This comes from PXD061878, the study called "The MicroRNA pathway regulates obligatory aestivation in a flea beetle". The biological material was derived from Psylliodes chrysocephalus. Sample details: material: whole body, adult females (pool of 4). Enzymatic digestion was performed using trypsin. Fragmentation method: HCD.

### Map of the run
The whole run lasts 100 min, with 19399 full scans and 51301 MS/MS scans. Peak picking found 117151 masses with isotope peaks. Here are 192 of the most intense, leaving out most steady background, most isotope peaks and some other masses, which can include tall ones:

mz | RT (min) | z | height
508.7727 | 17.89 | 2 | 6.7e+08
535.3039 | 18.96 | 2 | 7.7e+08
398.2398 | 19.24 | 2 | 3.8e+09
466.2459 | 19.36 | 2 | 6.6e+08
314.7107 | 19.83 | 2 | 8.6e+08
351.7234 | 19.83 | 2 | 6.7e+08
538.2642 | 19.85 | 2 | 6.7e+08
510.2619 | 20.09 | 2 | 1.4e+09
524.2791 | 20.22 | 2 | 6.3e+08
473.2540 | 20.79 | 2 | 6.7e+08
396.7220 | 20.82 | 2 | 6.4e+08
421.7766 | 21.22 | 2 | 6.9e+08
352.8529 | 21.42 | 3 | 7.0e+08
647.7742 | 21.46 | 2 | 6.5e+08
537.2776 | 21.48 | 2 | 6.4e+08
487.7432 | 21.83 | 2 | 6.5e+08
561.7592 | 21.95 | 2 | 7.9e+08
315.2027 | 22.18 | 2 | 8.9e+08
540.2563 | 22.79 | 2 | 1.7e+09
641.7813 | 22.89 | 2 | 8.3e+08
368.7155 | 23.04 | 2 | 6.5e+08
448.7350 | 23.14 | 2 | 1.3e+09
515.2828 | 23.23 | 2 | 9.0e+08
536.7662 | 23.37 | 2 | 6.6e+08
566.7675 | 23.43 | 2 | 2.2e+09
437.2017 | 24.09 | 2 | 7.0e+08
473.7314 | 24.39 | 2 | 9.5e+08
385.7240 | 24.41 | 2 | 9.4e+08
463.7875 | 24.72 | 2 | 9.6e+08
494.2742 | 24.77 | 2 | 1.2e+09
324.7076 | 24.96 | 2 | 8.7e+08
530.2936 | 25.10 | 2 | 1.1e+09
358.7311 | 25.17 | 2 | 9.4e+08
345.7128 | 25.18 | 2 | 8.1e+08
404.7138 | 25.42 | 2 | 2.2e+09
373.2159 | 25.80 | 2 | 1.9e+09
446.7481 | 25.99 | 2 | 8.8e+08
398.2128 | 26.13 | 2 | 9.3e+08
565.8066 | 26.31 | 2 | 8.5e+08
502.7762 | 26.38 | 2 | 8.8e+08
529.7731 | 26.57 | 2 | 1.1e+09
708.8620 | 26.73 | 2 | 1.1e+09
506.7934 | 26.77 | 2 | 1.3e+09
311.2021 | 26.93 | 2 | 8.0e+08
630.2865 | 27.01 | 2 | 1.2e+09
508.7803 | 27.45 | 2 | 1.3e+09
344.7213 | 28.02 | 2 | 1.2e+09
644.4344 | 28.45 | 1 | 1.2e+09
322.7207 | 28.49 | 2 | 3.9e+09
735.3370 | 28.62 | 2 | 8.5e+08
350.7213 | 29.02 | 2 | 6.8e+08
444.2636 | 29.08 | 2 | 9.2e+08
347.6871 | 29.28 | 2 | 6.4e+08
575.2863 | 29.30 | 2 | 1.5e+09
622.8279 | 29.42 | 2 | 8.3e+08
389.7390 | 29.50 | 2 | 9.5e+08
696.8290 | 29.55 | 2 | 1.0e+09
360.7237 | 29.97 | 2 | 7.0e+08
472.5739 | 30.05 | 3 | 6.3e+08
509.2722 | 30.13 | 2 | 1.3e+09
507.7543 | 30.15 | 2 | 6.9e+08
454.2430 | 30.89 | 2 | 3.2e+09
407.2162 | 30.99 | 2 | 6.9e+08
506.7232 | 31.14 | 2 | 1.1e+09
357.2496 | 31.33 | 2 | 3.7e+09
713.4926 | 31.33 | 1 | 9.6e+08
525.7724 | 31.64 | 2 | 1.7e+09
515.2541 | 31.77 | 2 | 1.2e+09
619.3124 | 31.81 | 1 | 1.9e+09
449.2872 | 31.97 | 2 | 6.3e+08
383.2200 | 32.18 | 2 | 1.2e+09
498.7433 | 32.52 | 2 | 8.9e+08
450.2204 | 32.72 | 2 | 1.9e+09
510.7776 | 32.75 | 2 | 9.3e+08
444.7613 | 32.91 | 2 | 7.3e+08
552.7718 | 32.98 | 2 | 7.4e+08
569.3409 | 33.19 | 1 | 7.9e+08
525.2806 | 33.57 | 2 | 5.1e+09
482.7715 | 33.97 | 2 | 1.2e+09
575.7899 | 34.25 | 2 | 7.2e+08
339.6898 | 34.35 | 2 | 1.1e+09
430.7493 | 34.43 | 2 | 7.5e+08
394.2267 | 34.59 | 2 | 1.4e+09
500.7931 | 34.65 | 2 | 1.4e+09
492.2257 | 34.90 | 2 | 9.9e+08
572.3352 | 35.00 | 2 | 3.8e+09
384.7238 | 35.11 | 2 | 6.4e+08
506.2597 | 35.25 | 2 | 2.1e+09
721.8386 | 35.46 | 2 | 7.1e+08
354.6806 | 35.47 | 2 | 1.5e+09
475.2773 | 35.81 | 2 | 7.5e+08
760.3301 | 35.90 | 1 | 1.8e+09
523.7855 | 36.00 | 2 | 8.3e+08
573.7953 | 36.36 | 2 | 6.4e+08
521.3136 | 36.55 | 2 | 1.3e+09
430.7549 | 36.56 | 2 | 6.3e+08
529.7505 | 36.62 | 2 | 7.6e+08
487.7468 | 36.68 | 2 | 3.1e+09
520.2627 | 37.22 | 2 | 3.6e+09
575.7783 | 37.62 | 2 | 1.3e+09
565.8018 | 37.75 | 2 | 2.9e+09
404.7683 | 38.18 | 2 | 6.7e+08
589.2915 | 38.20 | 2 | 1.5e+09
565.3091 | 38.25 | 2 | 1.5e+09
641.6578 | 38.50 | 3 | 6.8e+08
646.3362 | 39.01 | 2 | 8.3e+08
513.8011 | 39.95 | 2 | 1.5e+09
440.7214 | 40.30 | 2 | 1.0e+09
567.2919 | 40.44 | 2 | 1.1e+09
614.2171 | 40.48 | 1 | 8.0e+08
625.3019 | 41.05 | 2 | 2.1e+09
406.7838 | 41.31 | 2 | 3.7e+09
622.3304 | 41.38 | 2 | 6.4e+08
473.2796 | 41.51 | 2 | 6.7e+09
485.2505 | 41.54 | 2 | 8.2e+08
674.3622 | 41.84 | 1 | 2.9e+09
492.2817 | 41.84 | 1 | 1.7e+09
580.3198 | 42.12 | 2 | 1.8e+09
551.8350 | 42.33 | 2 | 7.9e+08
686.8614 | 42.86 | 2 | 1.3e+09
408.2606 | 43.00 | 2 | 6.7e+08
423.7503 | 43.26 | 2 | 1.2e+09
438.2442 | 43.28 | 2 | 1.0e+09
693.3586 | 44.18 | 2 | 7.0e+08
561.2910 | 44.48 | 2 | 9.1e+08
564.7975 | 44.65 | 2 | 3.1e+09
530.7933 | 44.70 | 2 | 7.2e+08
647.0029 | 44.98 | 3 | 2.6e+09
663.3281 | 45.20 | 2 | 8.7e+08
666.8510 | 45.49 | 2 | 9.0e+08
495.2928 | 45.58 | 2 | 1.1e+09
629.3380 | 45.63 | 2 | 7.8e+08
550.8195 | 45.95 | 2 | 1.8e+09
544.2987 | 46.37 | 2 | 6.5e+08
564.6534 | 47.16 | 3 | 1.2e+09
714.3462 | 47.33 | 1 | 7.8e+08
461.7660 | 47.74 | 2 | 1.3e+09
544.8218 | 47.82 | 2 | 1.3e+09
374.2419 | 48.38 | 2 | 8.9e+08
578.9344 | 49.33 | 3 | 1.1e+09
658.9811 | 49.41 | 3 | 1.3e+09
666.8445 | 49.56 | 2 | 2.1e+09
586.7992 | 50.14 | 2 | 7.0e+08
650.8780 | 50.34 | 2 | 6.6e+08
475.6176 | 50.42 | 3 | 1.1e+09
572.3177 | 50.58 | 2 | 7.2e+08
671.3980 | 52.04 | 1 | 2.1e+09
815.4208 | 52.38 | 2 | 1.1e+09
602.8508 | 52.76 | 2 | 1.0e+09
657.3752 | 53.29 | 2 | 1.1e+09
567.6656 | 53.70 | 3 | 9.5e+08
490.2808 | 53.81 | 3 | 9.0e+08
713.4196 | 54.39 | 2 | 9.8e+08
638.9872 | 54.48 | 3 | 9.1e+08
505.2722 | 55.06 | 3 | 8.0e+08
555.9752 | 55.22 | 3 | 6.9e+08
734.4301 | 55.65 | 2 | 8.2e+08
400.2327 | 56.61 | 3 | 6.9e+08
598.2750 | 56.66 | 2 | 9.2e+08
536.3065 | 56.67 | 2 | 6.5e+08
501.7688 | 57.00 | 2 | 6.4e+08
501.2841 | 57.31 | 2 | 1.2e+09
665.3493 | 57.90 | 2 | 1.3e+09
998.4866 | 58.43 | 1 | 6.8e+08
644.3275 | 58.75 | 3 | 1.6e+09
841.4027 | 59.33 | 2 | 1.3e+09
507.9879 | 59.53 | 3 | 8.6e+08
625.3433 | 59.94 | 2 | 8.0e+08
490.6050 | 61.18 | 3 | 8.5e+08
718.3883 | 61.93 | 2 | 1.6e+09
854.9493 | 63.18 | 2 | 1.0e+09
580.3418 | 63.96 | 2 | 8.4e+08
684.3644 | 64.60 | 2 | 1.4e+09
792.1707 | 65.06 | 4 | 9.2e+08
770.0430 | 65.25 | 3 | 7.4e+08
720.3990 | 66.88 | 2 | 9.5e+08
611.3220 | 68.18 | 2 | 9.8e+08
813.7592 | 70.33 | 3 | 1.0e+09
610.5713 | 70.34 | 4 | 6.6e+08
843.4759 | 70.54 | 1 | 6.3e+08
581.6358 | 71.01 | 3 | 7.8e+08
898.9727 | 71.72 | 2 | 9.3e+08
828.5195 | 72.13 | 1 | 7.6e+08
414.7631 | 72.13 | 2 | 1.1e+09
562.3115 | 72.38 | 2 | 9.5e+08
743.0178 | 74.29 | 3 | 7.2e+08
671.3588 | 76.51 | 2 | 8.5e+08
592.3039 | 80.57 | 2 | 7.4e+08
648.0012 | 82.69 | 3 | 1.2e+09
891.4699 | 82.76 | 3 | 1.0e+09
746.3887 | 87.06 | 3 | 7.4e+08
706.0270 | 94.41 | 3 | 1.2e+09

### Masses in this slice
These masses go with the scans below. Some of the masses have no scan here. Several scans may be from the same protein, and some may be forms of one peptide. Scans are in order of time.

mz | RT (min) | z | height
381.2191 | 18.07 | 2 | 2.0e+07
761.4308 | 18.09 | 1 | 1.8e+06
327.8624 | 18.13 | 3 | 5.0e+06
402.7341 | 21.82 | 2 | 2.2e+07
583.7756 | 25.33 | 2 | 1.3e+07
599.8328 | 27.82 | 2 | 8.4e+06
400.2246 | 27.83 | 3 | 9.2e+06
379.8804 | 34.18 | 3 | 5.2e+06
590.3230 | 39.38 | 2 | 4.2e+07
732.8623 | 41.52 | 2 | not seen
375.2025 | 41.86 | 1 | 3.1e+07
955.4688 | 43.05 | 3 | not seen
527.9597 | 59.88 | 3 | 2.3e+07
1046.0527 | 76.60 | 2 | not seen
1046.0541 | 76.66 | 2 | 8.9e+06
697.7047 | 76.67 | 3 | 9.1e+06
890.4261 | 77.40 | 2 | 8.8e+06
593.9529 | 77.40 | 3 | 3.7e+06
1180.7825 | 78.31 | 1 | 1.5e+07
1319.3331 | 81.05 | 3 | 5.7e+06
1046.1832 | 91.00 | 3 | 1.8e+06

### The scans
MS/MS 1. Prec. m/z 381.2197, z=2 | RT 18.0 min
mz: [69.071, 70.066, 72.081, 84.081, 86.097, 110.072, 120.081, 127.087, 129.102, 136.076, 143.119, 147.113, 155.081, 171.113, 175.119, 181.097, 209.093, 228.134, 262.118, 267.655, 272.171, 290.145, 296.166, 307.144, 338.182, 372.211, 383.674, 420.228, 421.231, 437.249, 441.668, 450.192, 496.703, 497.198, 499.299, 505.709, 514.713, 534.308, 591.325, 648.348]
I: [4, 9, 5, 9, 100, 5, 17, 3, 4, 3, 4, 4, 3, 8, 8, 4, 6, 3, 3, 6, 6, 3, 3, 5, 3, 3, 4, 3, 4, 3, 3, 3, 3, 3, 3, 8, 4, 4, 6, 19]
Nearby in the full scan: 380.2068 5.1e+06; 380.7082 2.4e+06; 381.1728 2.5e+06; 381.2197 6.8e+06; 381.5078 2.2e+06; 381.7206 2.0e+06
Labelled peaks: 175.119 y1, 338.182 y2, 437.249 y3, 534.308 y4, 267.655 y4^2, 591.325 y5, 296.166 y5^2, 648.348 y6, 171.113 b2, 228.134 b3, 420.228 y3-NH3, 143.119 a2, 372.211 precursor-H2O^2, 127.087 GP-CO internal, 155.081 GP internal, 70.066 Imm-P, 72.081 Imm-V, 86.097 Imm-L/I, 136.076 Imm-Y
Sequences that fit: {"IGGPVYR": 0.99}
From: Phosphoribosylformylglycinamidine synthase (PSYICH_LOCUS4758, A0A9P0CKA6)

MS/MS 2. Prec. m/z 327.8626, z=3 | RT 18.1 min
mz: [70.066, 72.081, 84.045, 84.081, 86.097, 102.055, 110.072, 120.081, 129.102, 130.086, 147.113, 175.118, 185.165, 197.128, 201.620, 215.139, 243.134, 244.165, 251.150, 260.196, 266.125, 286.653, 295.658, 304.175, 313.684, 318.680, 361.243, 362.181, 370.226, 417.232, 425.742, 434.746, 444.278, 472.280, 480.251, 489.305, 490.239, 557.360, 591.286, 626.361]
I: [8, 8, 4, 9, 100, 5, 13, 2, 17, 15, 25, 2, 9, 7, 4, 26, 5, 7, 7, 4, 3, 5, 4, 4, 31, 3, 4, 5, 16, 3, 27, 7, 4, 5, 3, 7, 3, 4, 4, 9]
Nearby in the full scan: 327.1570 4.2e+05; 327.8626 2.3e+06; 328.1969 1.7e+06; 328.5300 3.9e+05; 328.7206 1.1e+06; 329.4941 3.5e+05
Labelled peaks: 147.113 y1, 260.196 y2, 361.243 y3, 489.305 y4, 626.361 y5, 313.684 y5^2, 370.226 y6^2, 434.746 y7^2, 243.134 b2, 129.102 y1-H2O, 130.086 y1-NH3, 472.280 y4-NH3, 425.742 y7-H2O^2, 215.139 a2, 251.150 LH internal, 266.125 HQ internal, 84.045 Imm-E-H2O, 84.081 Imm-K-NH3, 86.097 Imm-L/I, 102.055 Imm-E, 110.072 Imm-H
Sequences that fit: {"LELHQTIK": 0.99}
From: Phosphoribosylformylglycinamidine synthase (PSYICH_LOCUS4758, A0A9P0CKA6)

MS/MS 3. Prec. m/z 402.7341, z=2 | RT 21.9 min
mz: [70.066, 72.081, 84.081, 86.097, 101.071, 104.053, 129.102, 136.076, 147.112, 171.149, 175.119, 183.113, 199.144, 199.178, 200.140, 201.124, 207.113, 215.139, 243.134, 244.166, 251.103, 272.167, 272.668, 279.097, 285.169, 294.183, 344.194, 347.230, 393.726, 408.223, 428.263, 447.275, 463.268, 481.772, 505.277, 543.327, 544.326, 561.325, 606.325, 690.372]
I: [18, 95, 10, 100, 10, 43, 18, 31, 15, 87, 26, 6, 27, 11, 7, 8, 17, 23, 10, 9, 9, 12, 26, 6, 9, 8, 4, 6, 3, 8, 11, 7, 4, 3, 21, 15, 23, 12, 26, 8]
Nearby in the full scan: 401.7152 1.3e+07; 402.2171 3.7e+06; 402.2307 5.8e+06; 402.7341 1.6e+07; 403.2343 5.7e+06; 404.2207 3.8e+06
Labelled peaks: 147.112 y1, 294.183 y2, 408.223 y3, 505.277 y4, 606.325 y5, 199.144 b2, 129.102 y1-H2O, 344.194 y6-H2O^2, 171.149 a2, 393.726 precursor-H2O^2, 70.066 Imm-P, 72.081 Imm-V, 84.081 Imm-K-NH3
Sequences that fit: {"VVTPNFK": 0.99}
From: Phosphoribosylformylglycinamidine synthase (PSYICH_LOCUS4758, A0A9P0CKA6)

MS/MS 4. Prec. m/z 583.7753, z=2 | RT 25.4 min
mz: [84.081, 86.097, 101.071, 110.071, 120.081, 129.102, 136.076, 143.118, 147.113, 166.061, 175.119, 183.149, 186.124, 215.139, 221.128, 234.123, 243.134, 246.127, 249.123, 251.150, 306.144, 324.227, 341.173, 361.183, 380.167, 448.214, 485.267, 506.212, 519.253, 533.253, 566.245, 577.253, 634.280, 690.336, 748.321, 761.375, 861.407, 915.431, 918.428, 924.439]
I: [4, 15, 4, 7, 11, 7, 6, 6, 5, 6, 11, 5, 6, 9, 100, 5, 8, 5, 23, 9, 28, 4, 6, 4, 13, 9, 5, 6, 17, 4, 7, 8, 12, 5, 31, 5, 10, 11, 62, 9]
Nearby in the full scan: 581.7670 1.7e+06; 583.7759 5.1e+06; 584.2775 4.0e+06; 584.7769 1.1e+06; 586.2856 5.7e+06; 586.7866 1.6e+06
Labelled peaks: 175.119 y1, 361.183 y3, 448.214 y4, 519.253 y5, 634.280 y6, 748.321 y7, 861.407 y8, 918.428 y9, 533.253 y10^2, 249.123 b2, 306.144 b3, 221.128 a2, 86.097 Imm-L/I, 120.081 Imm-F
Sequences that fit: {"TFGLNDASGER": 0.99}
From: Phosphoribosylformylglycinamidine synthase (PSYICH_LOCUS4758, A0A9P0CKA6)

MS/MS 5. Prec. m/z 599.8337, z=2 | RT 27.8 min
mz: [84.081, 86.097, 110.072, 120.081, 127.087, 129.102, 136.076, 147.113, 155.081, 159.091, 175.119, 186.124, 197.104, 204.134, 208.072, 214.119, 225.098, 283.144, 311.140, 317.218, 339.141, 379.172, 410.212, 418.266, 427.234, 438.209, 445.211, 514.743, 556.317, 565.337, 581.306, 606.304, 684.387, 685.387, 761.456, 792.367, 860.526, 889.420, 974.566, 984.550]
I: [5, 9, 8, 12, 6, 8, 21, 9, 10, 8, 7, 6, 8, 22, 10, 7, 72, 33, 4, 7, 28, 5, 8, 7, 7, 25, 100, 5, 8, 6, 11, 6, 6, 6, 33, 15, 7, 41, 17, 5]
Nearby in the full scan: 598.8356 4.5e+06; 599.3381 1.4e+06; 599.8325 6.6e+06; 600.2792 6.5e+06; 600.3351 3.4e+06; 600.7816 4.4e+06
Labelled peaks: 147.113 y1, 204.134 y2, 317.218 y3, 418.266 y4, 565.337 y5, 761.456 y7, 860.526 y8, 974.566 y9, 556.317 y10^2, 225.098 b2, 339.141 b3, 438.209 b4, 129.102 y1-H2O, 186.124 y2-H2O, 197.104 a2, 410.212 a4, 214.119 NV internal, 84.081 Imm-K-NH3, 86.097 Imm-L/I, 110.072 Imm-H, 120.081 Imm-F
Sequences that fit: {"SHNVPVFTIGK": 0.99}
From: Phosphoribosylformylglycinamidine synthase (PSYICH_LOCUS4758, A0A9P0CKA6)

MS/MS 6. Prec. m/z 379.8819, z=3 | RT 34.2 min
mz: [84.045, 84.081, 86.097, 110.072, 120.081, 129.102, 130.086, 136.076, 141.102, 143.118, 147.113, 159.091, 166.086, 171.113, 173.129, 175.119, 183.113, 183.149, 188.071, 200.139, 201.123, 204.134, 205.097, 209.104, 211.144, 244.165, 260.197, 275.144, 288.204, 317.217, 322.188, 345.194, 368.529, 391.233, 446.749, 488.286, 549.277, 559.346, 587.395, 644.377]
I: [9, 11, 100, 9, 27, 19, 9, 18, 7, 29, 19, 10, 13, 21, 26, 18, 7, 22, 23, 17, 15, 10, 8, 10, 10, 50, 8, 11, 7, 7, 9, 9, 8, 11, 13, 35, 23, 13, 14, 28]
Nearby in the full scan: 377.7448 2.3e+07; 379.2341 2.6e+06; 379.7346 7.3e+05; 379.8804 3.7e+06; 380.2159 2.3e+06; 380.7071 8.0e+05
Labelled peaks: 147.113 y1, 204.134 y2, 317.217 y3, 391.233 y7^2, 129.102 y1-H2O, 130.086 y1-NH3, 446.749 y8-H2O^2, 200.139 a2, 84.045 Imm-E-H2O, 84.081 Imm-K-NH3, 86.097 Imm-L/I, 110.072 Imm-H
Sequences that fit: {"NLELDHVLGK": 0.70}
From: Phosphoribosylformylglycinamidine synthase (PSYICH_LOCUS4758, A0A9P0CKA6), if the peptide is right

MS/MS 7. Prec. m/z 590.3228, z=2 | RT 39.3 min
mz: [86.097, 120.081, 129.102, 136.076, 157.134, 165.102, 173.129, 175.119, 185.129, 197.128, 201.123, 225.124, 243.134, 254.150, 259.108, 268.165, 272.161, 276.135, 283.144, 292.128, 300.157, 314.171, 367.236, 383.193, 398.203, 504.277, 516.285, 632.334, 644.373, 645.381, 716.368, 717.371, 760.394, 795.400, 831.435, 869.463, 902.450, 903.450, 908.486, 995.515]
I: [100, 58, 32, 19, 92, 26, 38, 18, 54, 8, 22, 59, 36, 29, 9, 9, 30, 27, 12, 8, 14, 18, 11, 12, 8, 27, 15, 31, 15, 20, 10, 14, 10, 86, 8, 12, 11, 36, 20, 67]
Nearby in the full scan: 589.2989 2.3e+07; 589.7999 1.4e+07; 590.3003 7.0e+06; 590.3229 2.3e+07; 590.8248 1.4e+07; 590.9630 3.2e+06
Labelled peaks: 175.119 y1, 504.277 y4, 632.334 y5, 795.400 y6, 398.203 y6^2, 908.486 y7, 995.515 y8, 185.129 b2, 272.161 b3, 254.150 b3-H2O, 367.236 b4-H2O, 157.134 a2, 173.129 LS-CO internal, 201.123 LS internal, 225.124 LE-H2O internal, 243.134 LE internal, 292.128 YQ internal, 86.097 Imm-L/I, 136.076 Imm-Y
Sequences that fit: {"ALSIYQSLER": 0.99}
From: Phosphoribosylformylglycinamidine synthase (PSYICH_LOCUS4758, A0A9P0CKA6)

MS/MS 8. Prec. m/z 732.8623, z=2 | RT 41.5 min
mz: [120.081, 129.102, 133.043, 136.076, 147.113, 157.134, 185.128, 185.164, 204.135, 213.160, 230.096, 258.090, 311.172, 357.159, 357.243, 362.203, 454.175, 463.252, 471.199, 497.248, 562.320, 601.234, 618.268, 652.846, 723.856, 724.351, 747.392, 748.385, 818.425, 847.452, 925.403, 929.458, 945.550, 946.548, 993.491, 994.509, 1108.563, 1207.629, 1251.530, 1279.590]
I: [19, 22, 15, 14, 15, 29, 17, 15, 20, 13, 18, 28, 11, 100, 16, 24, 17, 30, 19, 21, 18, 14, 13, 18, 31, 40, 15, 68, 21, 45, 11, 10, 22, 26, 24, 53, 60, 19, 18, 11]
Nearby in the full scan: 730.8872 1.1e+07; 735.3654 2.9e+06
Labelled peaks: 147.113 y1, 204.135 y2, 362.203 y4, 463.252 y5, 562.320 y6, 748.385 y8, 847.452 y9, 994.509 y10, 1108.563 y11, 1207.629 y12, 652.846 y13^2, 258.090 b2, 357.159 b3, 471.199 b4, 618.268 b5, 129.102 y1-H2O, 454.175 b4-NH3, 601.234 b5-NH3, 133.043 a1, 230.096 a2, 723.856 precursor-H2O^2, 724.351 precursor-NH3^2, 311.172 PVN internal, 120.081 Imm-F
Sequences that fit: {"C(cam)PVNFVGEVTGTGK": 0.99}
From: Phosphoribosylformylglycinamidine synthase (PSYICH_LOCUS4758, A0A9P0CKA6)

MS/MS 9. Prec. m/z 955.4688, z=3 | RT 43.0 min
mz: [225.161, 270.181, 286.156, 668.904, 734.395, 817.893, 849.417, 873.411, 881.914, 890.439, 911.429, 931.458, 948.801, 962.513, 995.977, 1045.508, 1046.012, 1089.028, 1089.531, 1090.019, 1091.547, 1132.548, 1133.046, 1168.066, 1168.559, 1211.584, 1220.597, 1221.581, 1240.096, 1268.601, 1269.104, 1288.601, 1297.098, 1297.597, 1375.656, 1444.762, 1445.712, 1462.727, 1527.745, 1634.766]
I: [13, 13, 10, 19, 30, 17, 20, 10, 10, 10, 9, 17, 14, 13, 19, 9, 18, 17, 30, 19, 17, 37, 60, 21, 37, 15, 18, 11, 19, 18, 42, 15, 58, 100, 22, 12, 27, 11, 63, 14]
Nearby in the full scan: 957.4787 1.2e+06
Labelled peaks: 734.395 y6, 849.417 y7, 962.513 y8, 1091.547 y9, 1220.597 y10, 1462.727 y12, 1634.766 y14, 817.893 y14^2, 881.914 y15^2, 931.458 y16^2, 995.977 y17^2, 1045.508 y18^2, 1089.028 y19^2, 1132.548 y20^2, 1168.066 y21^2, 1211.584 y22^2, 1240.096 y23^2, 1268.601 y24^2, 1297.098 y25^2, 270.181 b3, 286.156 y2-NH3, 1445.712 y12-NH3, 873.411 y15-NH3^2, 1288.601 y25-NH3^2, 948.801 precursor-H2O^3, 1046.012 y18^2 iso1, 1089.531 y19^2 iso1, 1133.046 y20^2 iso1, 1168.559 y21^2 iso1, 1269.104 y24^2 iso1, 1297.597 y25^2 iso1
Sequences that fit: {"IGVGGGSASSVEVQGDNKEELDFNAVQR picked at isotope +2": 0.99}
From: Phosphoribosylformylglycinamidine synthase (PSYICH_LOCUS4758, A0A9P0CKA6)

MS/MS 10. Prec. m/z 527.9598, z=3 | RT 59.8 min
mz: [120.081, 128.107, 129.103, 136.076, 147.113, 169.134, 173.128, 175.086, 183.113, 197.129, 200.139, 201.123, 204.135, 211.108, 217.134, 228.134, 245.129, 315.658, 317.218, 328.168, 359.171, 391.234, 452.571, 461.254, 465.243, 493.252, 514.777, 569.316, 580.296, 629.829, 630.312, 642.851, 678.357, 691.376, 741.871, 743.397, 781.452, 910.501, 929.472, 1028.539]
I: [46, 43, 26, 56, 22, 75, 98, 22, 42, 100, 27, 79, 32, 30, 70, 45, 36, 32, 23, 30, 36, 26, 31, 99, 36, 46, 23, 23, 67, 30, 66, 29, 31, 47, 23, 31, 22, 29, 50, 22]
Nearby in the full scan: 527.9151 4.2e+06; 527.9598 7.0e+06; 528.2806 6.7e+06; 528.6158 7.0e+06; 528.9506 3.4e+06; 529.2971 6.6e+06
Labelled peaks: 147.113 y1, 204.135 y2, 317.218 y3, 781.452 y7, 391.234 y7^2, 910.501 y8, 569.316 y10^2, 642.851 y11^2, 691.376 y12^2, 461.254 y12^3, 201.123 b2, 129.103 y1-H2O, 183.113 b2-H2O, 173.128 a2, 359.171 PFN internal, 465.243 LDHV internal, 120.081 Imm-F
Sequences that fit: {"VTPFNLELDHVLGK": 0.99}
From: Phosphoribosylformylglycinamidine synthase (PSYICH_LOCUS4758, A0A9P0CKA6)
Probable co-eluting peptide: LNPVMVWIHGGGFR [z=3] - 228.134 b2, 493.252 y5, 630.312 y6, 743.397 y7, 929.472 y8, 1028.539 y9

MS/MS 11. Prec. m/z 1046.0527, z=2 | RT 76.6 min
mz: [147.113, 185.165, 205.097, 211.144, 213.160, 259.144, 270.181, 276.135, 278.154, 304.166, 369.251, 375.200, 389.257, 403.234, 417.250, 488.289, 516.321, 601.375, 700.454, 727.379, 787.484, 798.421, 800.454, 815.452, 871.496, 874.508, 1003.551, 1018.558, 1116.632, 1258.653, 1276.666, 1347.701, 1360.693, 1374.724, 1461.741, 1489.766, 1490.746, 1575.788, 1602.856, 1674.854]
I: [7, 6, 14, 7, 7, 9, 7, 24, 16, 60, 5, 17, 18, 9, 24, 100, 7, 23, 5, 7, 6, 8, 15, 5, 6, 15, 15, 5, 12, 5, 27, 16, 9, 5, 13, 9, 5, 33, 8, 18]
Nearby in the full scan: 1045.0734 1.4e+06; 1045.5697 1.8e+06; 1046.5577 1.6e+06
Labelled peaks: 147.113 y1, 278.154 y2, 488.289 y4, 601.375 y5, 874.508 y8, 1003.551 y9, 1116.632 y10, 1276.666 y11, 1347.701 y12, 1461.741 y13, 1575.788 y14, 1674.854 y15, 205.097 b2, 304.166 b3, 417.250 b4, 516.321 b5, 1258.653 y11-H2O, 727.379 b7-NH3, 798.421 b8-NH3, 389.257 a4, 185.165 VI-CO internal, 211.144 LP internal, 213.160 VI internal, 270.181 GVI internal, 369.251 GVIV internal
Sequences that fit: {"FGVIVNNAC(cam)LESSVLPLMK": 0.99}
From: Phosphoribosylformylglycinamidine synthase (PSYICH_LOCUS4758, A0A9P0CKA6)

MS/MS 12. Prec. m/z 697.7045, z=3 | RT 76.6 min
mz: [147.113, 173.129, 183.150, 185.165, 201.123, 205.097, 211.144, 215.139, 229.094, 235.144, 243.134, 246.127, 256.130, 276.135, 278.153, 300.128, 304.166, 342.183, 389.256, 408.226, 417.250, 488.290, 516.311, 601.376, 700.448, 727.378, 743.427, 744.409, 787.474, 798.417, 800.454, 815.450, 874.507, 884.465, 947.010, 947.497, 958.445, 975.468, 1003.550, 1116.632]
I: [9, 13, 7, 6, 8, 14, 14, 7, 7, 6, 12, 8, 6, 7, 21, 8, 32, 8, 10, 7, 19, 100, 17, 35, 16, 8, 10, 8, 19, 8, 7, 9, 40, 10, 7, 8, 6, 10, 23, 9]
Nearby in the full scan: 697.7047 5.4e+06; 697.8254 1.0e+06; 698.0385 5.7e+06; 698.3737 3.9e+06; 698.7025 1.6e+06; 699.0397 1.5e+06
The same neutral mass as scan 11, in a different charge state and at about the same time. Shared peaks include that scan's b4, y1, y2, y4, y5, y8, y9 and y10.
Labelled peaks: 147.113 y1, 278.153 y2, 488.290 y4, 601.376 y5, 700.448 y6, 787.474 y7, 874.507 y8, 1003.550 y9, 1116.632 y10, 205.097 b2, 304.166 b3, 417.250 b4, 744.409 b7, 975.468 b9, 727.378 b7-NH3, 798.417 b8-NH3, 958.445 b9-NH3, 389.256 a4, 183.150 LP-CO internal, 211.144 LP internal, 215.139 LE-CO internal, 229.094 NN internal, 243.134 LE internal, 300.128 NNA internal, 342.183 PLM internal
Sequences that fit: {"FGVIVNNAC(cam)LESSVLPLMK": 0.99}
From: Phosphoribosylformylglycinamidine synthase (PSYICH_LOCUS4758, A0A9P0CKA6)

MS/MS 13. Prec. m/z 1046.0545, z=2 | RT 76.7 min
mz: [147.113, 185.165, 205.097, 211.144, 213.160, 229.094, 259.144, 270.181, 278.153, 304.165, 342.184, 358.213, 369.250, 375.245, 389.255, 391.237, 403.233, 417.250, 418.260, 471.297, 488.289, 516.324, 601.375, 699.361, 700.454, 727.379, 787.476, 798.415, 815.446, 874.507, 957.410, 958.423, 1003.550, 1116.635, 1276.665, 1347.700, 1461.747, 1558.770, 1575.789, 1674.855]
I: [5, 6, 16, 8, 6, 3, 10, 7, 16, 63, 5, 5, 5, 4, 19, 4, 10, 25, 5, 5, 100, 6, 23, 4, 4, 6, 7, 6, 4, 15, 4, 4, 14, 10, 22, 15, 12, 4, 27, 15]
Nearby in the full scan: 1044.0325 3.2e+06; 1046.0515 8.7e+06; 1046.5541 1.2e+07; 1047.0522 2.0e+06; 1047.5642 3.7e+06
Same neutral mass as scan 12, at another charge and at about the same time. The peaks in common include that scan's y1, y2, y4, y5, y7, y8, y9 and y10.
Labelled peaks: 147.113 y1, 278.153 y2, 391.237 y3, 488.289 y4, 601.375 y5, 787.476 y7, 874.507 y8, 1003.550 y9, 1116.635 y10, 1276.665 y11, 1347.700 y12, 1461.747 y13, 1575.789 y14, 1674.855 y15, 205.097 b2, 304.165 b3, 417.250 b4, 516.324 b5, 815.446 b8, 1558.770 y14-NH3, 727.379 b7-NH3, 798.415 b8-NH3, 389.255 a4, 185.165 VI-CO internal, 211.144 LP internal, 213.160 VI internal, 229.094 NN internal, 270.181 GVI internal, 342.184 PLM internal, 369.250 GVIV internal
Sequences that fit: {"FGVIVNNAC(cam)LESSVLPLMK": 0.99}
From: Phosphoribosylformylglycinamidine synthase (PSYICH_LOCUS4758, A0A9P0CKA6)

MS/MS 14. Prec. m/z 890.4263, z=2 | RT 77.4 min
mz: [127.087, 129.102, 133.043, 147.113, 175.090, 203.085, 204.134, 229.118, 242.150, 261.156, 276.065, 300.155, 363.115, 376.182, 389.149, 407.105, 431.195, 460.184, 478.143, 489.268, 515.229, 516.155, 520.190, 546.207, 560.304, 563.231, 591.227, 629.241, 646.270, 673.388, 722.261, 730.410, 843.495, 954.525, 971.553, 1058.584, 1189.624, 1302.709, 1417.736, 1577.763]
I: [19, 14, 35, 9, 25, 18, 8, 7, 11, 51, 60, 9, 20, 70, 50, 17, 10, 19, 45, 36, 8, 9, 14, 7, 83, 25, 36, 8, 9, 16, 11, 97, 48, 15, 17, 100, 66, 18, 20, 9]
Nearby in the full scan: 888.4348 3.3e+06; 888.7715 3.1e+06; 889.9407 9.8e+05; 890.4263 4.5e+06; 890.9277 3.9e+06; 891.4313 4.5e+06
Labelled peaks: 147.113 y1, 204.134 y2, 261.156 y3, 376.182 y4, 489.268 y5, 560.304 y6, 673.388 y7, 730.410 y8, 843.495 y9, 971.553 y10, 1058.584 y11, 1189.624 y12, 1302.709 y13, 1417.736 y14, 1577.763 y15, 203.085 b2, 363.115 b3, 478.143 b4, 591.227 b5, 722.261 b6, 129.102 y1-H2O, 954.525 y10-NH3, 175.090 a2, 563.231 a5, 229.118 DL internal, 242.150 QL internal, 276.065 C(cam)D internal, 300.155 AID internal, 389.149 C(cam)DL internal, 407.105 MC(cam)D internal, 520.190 MC(cam)DL internal, 133.043 Imm-C(cam)
Sequences that fit: {"AMC(cam)DLMSQLGIAIDGGK": 0.99}
From: Phosphoribosylformylglycinamidine synthase (PSYICH_LOCUS4758, A0A9P0CKA6)

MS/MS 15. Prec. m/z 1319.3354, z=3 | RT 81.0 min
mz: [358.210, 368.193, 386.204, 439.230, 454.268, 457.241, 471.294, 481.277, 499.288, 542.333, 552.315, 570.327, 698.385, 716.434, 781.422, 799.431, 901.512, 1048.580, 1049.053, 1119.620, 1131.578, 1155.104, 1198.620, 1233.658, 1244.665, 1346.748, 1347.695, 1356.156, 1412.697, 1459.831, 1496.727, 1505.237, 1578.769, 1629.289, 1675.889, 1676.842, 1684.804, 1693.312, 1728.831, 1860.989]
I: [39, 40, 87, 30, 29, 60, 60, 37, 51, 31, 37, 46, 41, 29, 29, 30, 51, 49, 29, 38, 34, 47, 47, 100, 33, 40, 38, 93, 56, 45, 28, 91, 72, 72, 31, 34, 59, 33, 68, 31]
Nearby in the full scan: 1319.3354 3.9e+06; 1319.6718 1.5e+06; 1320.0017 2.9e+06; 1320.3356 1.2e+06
Labelled peaks: 716.434 y6, 901.512 y8, 1048.580 y9, 1119.620 y10, 1233.658 y11, 1346.748 y12, 1459.831 y13, 1675.889 y15, 1860.989 y17, 1049.053 y19^2, 1155.104 y21^2, 1198.620 y22^2, 1356.156 y25^2, 1412.697 y26^2, 1505.237 y28^2, 1578.769 y29^2, 1629.289 y30^2, 1693.312 y31^2, 1728.831 y32^2, 386.204 b5, 499.288 b6, 570.327 b7, 698.385 b8, 799.431 b9, 1131.578 b12, 1244.665 b13, 1496.727 y28-NH3^2, 1684.804 y31-NH3^2, 368.193 b5-H2O, 481.277 b6-H2O, 552.315 b7-H2O, 781.422 b9-H2O, 358.210 a5, 471.294 a6, 542.333 a7
Sequences that fit: {"LGGSALAQTFGQLGEESPDVHNATDLINAFNATQQLVK picked at isotope +1": 0.99}
From: Phosphoribosylformylglycinamidine synthase (PSYICH_LOCUS4758, A0A9P0CKA6)

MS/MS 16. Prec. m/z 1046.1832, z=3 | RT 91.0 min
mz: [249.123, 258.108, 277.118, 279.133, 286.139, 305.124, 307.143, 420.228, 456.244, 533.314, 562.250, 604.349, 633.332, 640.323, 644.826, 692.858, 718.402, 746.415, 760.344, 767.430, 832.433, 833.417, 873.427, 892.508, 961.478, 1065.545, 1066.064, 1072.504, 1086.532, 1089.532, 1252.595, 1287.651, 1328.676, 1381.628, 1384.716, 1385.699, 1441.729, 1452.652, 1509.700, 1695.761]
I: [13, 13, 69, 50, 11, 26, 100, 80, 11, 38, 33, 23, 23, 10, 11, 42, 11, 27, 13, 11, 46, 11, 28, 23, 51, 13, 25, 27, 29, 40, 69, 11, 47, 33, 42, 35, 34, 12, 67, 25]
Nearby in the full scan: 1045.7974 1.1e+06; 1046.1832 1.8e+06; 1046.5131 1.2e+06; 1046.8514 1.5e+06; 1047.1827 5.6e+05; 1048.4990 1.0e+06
Labelled peaks: 307.143 y2, 420.228 y3, 533.314 y4, 604.349 y5, 718.402 y6, 832.433 y7, 961.478 y8, 1089.532 y9, 1252.595 y10, 1381.628 y11, 1452.652 y12, 1509.700 y13, 1695.761 y14, 277.118 b2, 562.250 b5, 760.344 b7, 873.427 b8, 1086.532 b10, 1328.676 b12, 1441.729 b13, 1072.504 y9-NH3, 249.123 a2, 258.108 QE internal, 286.139 LGD internal, 456.244 NVLE internal
Sequences that fit: {"FELGDPTINVLELWGAEYQENNALLC(cam)K": 0.99}
From: Phosphoribosylformylglycinamidine synthase (PSYICH_LOCUS4758, A0A9P0CKA6)

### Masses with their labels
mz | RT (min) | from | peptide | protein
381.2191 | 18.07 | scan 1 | IGGPVYR | Phosphoribosylformylglycinamidine synthase (A0A9P0CKA6)
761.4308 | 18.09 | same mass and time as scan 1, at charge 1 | IGGPVYR | Phosphoribosylformylglycinamidine synthase (A0A9P0CKA6)
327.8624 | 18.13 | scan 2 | LELHQTIK | Phosphoribosylformylglycinamidine synthase (A0A9P0CKA6)
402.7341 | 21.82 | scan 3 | VVTPNFK | Phosphoribosylformylglycinamidine synthase (A0A9P0CKA6)
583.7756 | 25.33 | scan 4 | TFGLNDASGER | Phosphoribosylformylglycinamidine synthase (A0A9P0CKA6)
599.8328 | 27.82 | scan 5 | SHNVPVFTIGK | Phosphoribosylformylglycinamidine synthase (A0A9P0CKA6)
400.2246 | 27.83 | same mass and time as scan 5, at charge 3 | SHNVPVFTIGK | Phosphoribosylformylglycinamidine synthase (A0A9P0CKA6)
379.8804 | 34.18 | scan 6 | NLELDHVLGK (uncertain) | Phosphoribosylformylglycinamidine synthase (A0A9P0CKA6), if the peptide is right
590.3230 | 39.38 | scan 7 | ALSIYQSLER | Phosphoribosylformylglycinamidine synthase (A0A9P0CKA6)
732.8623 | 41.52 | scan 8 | C(cam)PVNFVGEVTGTGK | Phosphoribosylformylglycinamidine synthase (A0A9P0CKA6)
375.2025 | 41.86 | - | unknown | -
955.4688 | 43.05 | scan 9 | IGVGGGSASSVEVQGDNKEELDFNAVQR picked at isotope +2 | Phosphoribosylformylglycinamidine synthase (A0A9P0CKA6)
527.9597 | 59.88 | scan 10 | VTPFNLELDHVLGK | Phosphoribosylformylglycinamidine synthase (A0A9P0CKA6)
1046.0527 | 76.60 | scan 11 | FGVIVNNAC(cam)LESSVLPLMK | Phosphoribosylformylglycinamidine synthase (A0A9P0CKA6)
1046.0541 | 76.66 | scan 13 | FGVIVNNAC(cam)LESSVLPLMK | Phosphoribosylformylglycinamidine synthase (A0A9P0CKA6)
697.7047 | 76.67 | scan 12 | FGVIVNNAC(cam)LESSVLPLMK | Phosphoribosylformylglycinamidine synthase (A0A9P0CKA6)
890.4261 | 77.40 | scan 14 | AMC(cam)DLMSQLGIAIDGGK | Phosphoribosylformylglycinamidine synthase (A0A9P0CKA6)
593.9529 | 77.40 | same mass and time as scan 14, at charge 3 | AMC(cam)DLMSQLGIAIDGGK | Phosphoribosylformylglycinamidine synthase (A0A9P0CKA6)
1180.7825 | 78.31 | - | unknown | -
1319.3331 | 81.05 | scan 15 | LGGSALAQTFGQLGEESPDVHNATDLINAFNATQQLVK picked at isotope +1 | Phosphoribosylformylglycinamidine synthase (A0A9P0CKA6)
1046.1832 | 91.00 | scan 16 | FELGDPTINVLELWGAEYQENNALLC(cam)K | Phosphoribosylformylglycinamidine synthase (A0A9P0CKA6)

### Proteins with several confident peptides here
- Scans 1, 2, 3, 4, 5, 7, 8, 9, 10, 11, 12, 13, 14, 15 and 16: 13 peptides of Phosphoribosylformylglycinamidine synthase (PSYICH_LOCUS4758, A0A9P0CKA6). These scans cover residues 134-144, 179-213, 269-295, 311-324, 335-348, 371-380, 500-516, 550-556, 578-615, 685-695, 705-723 and 732-739 of its 1044 residues. Scan 6 may belong here too.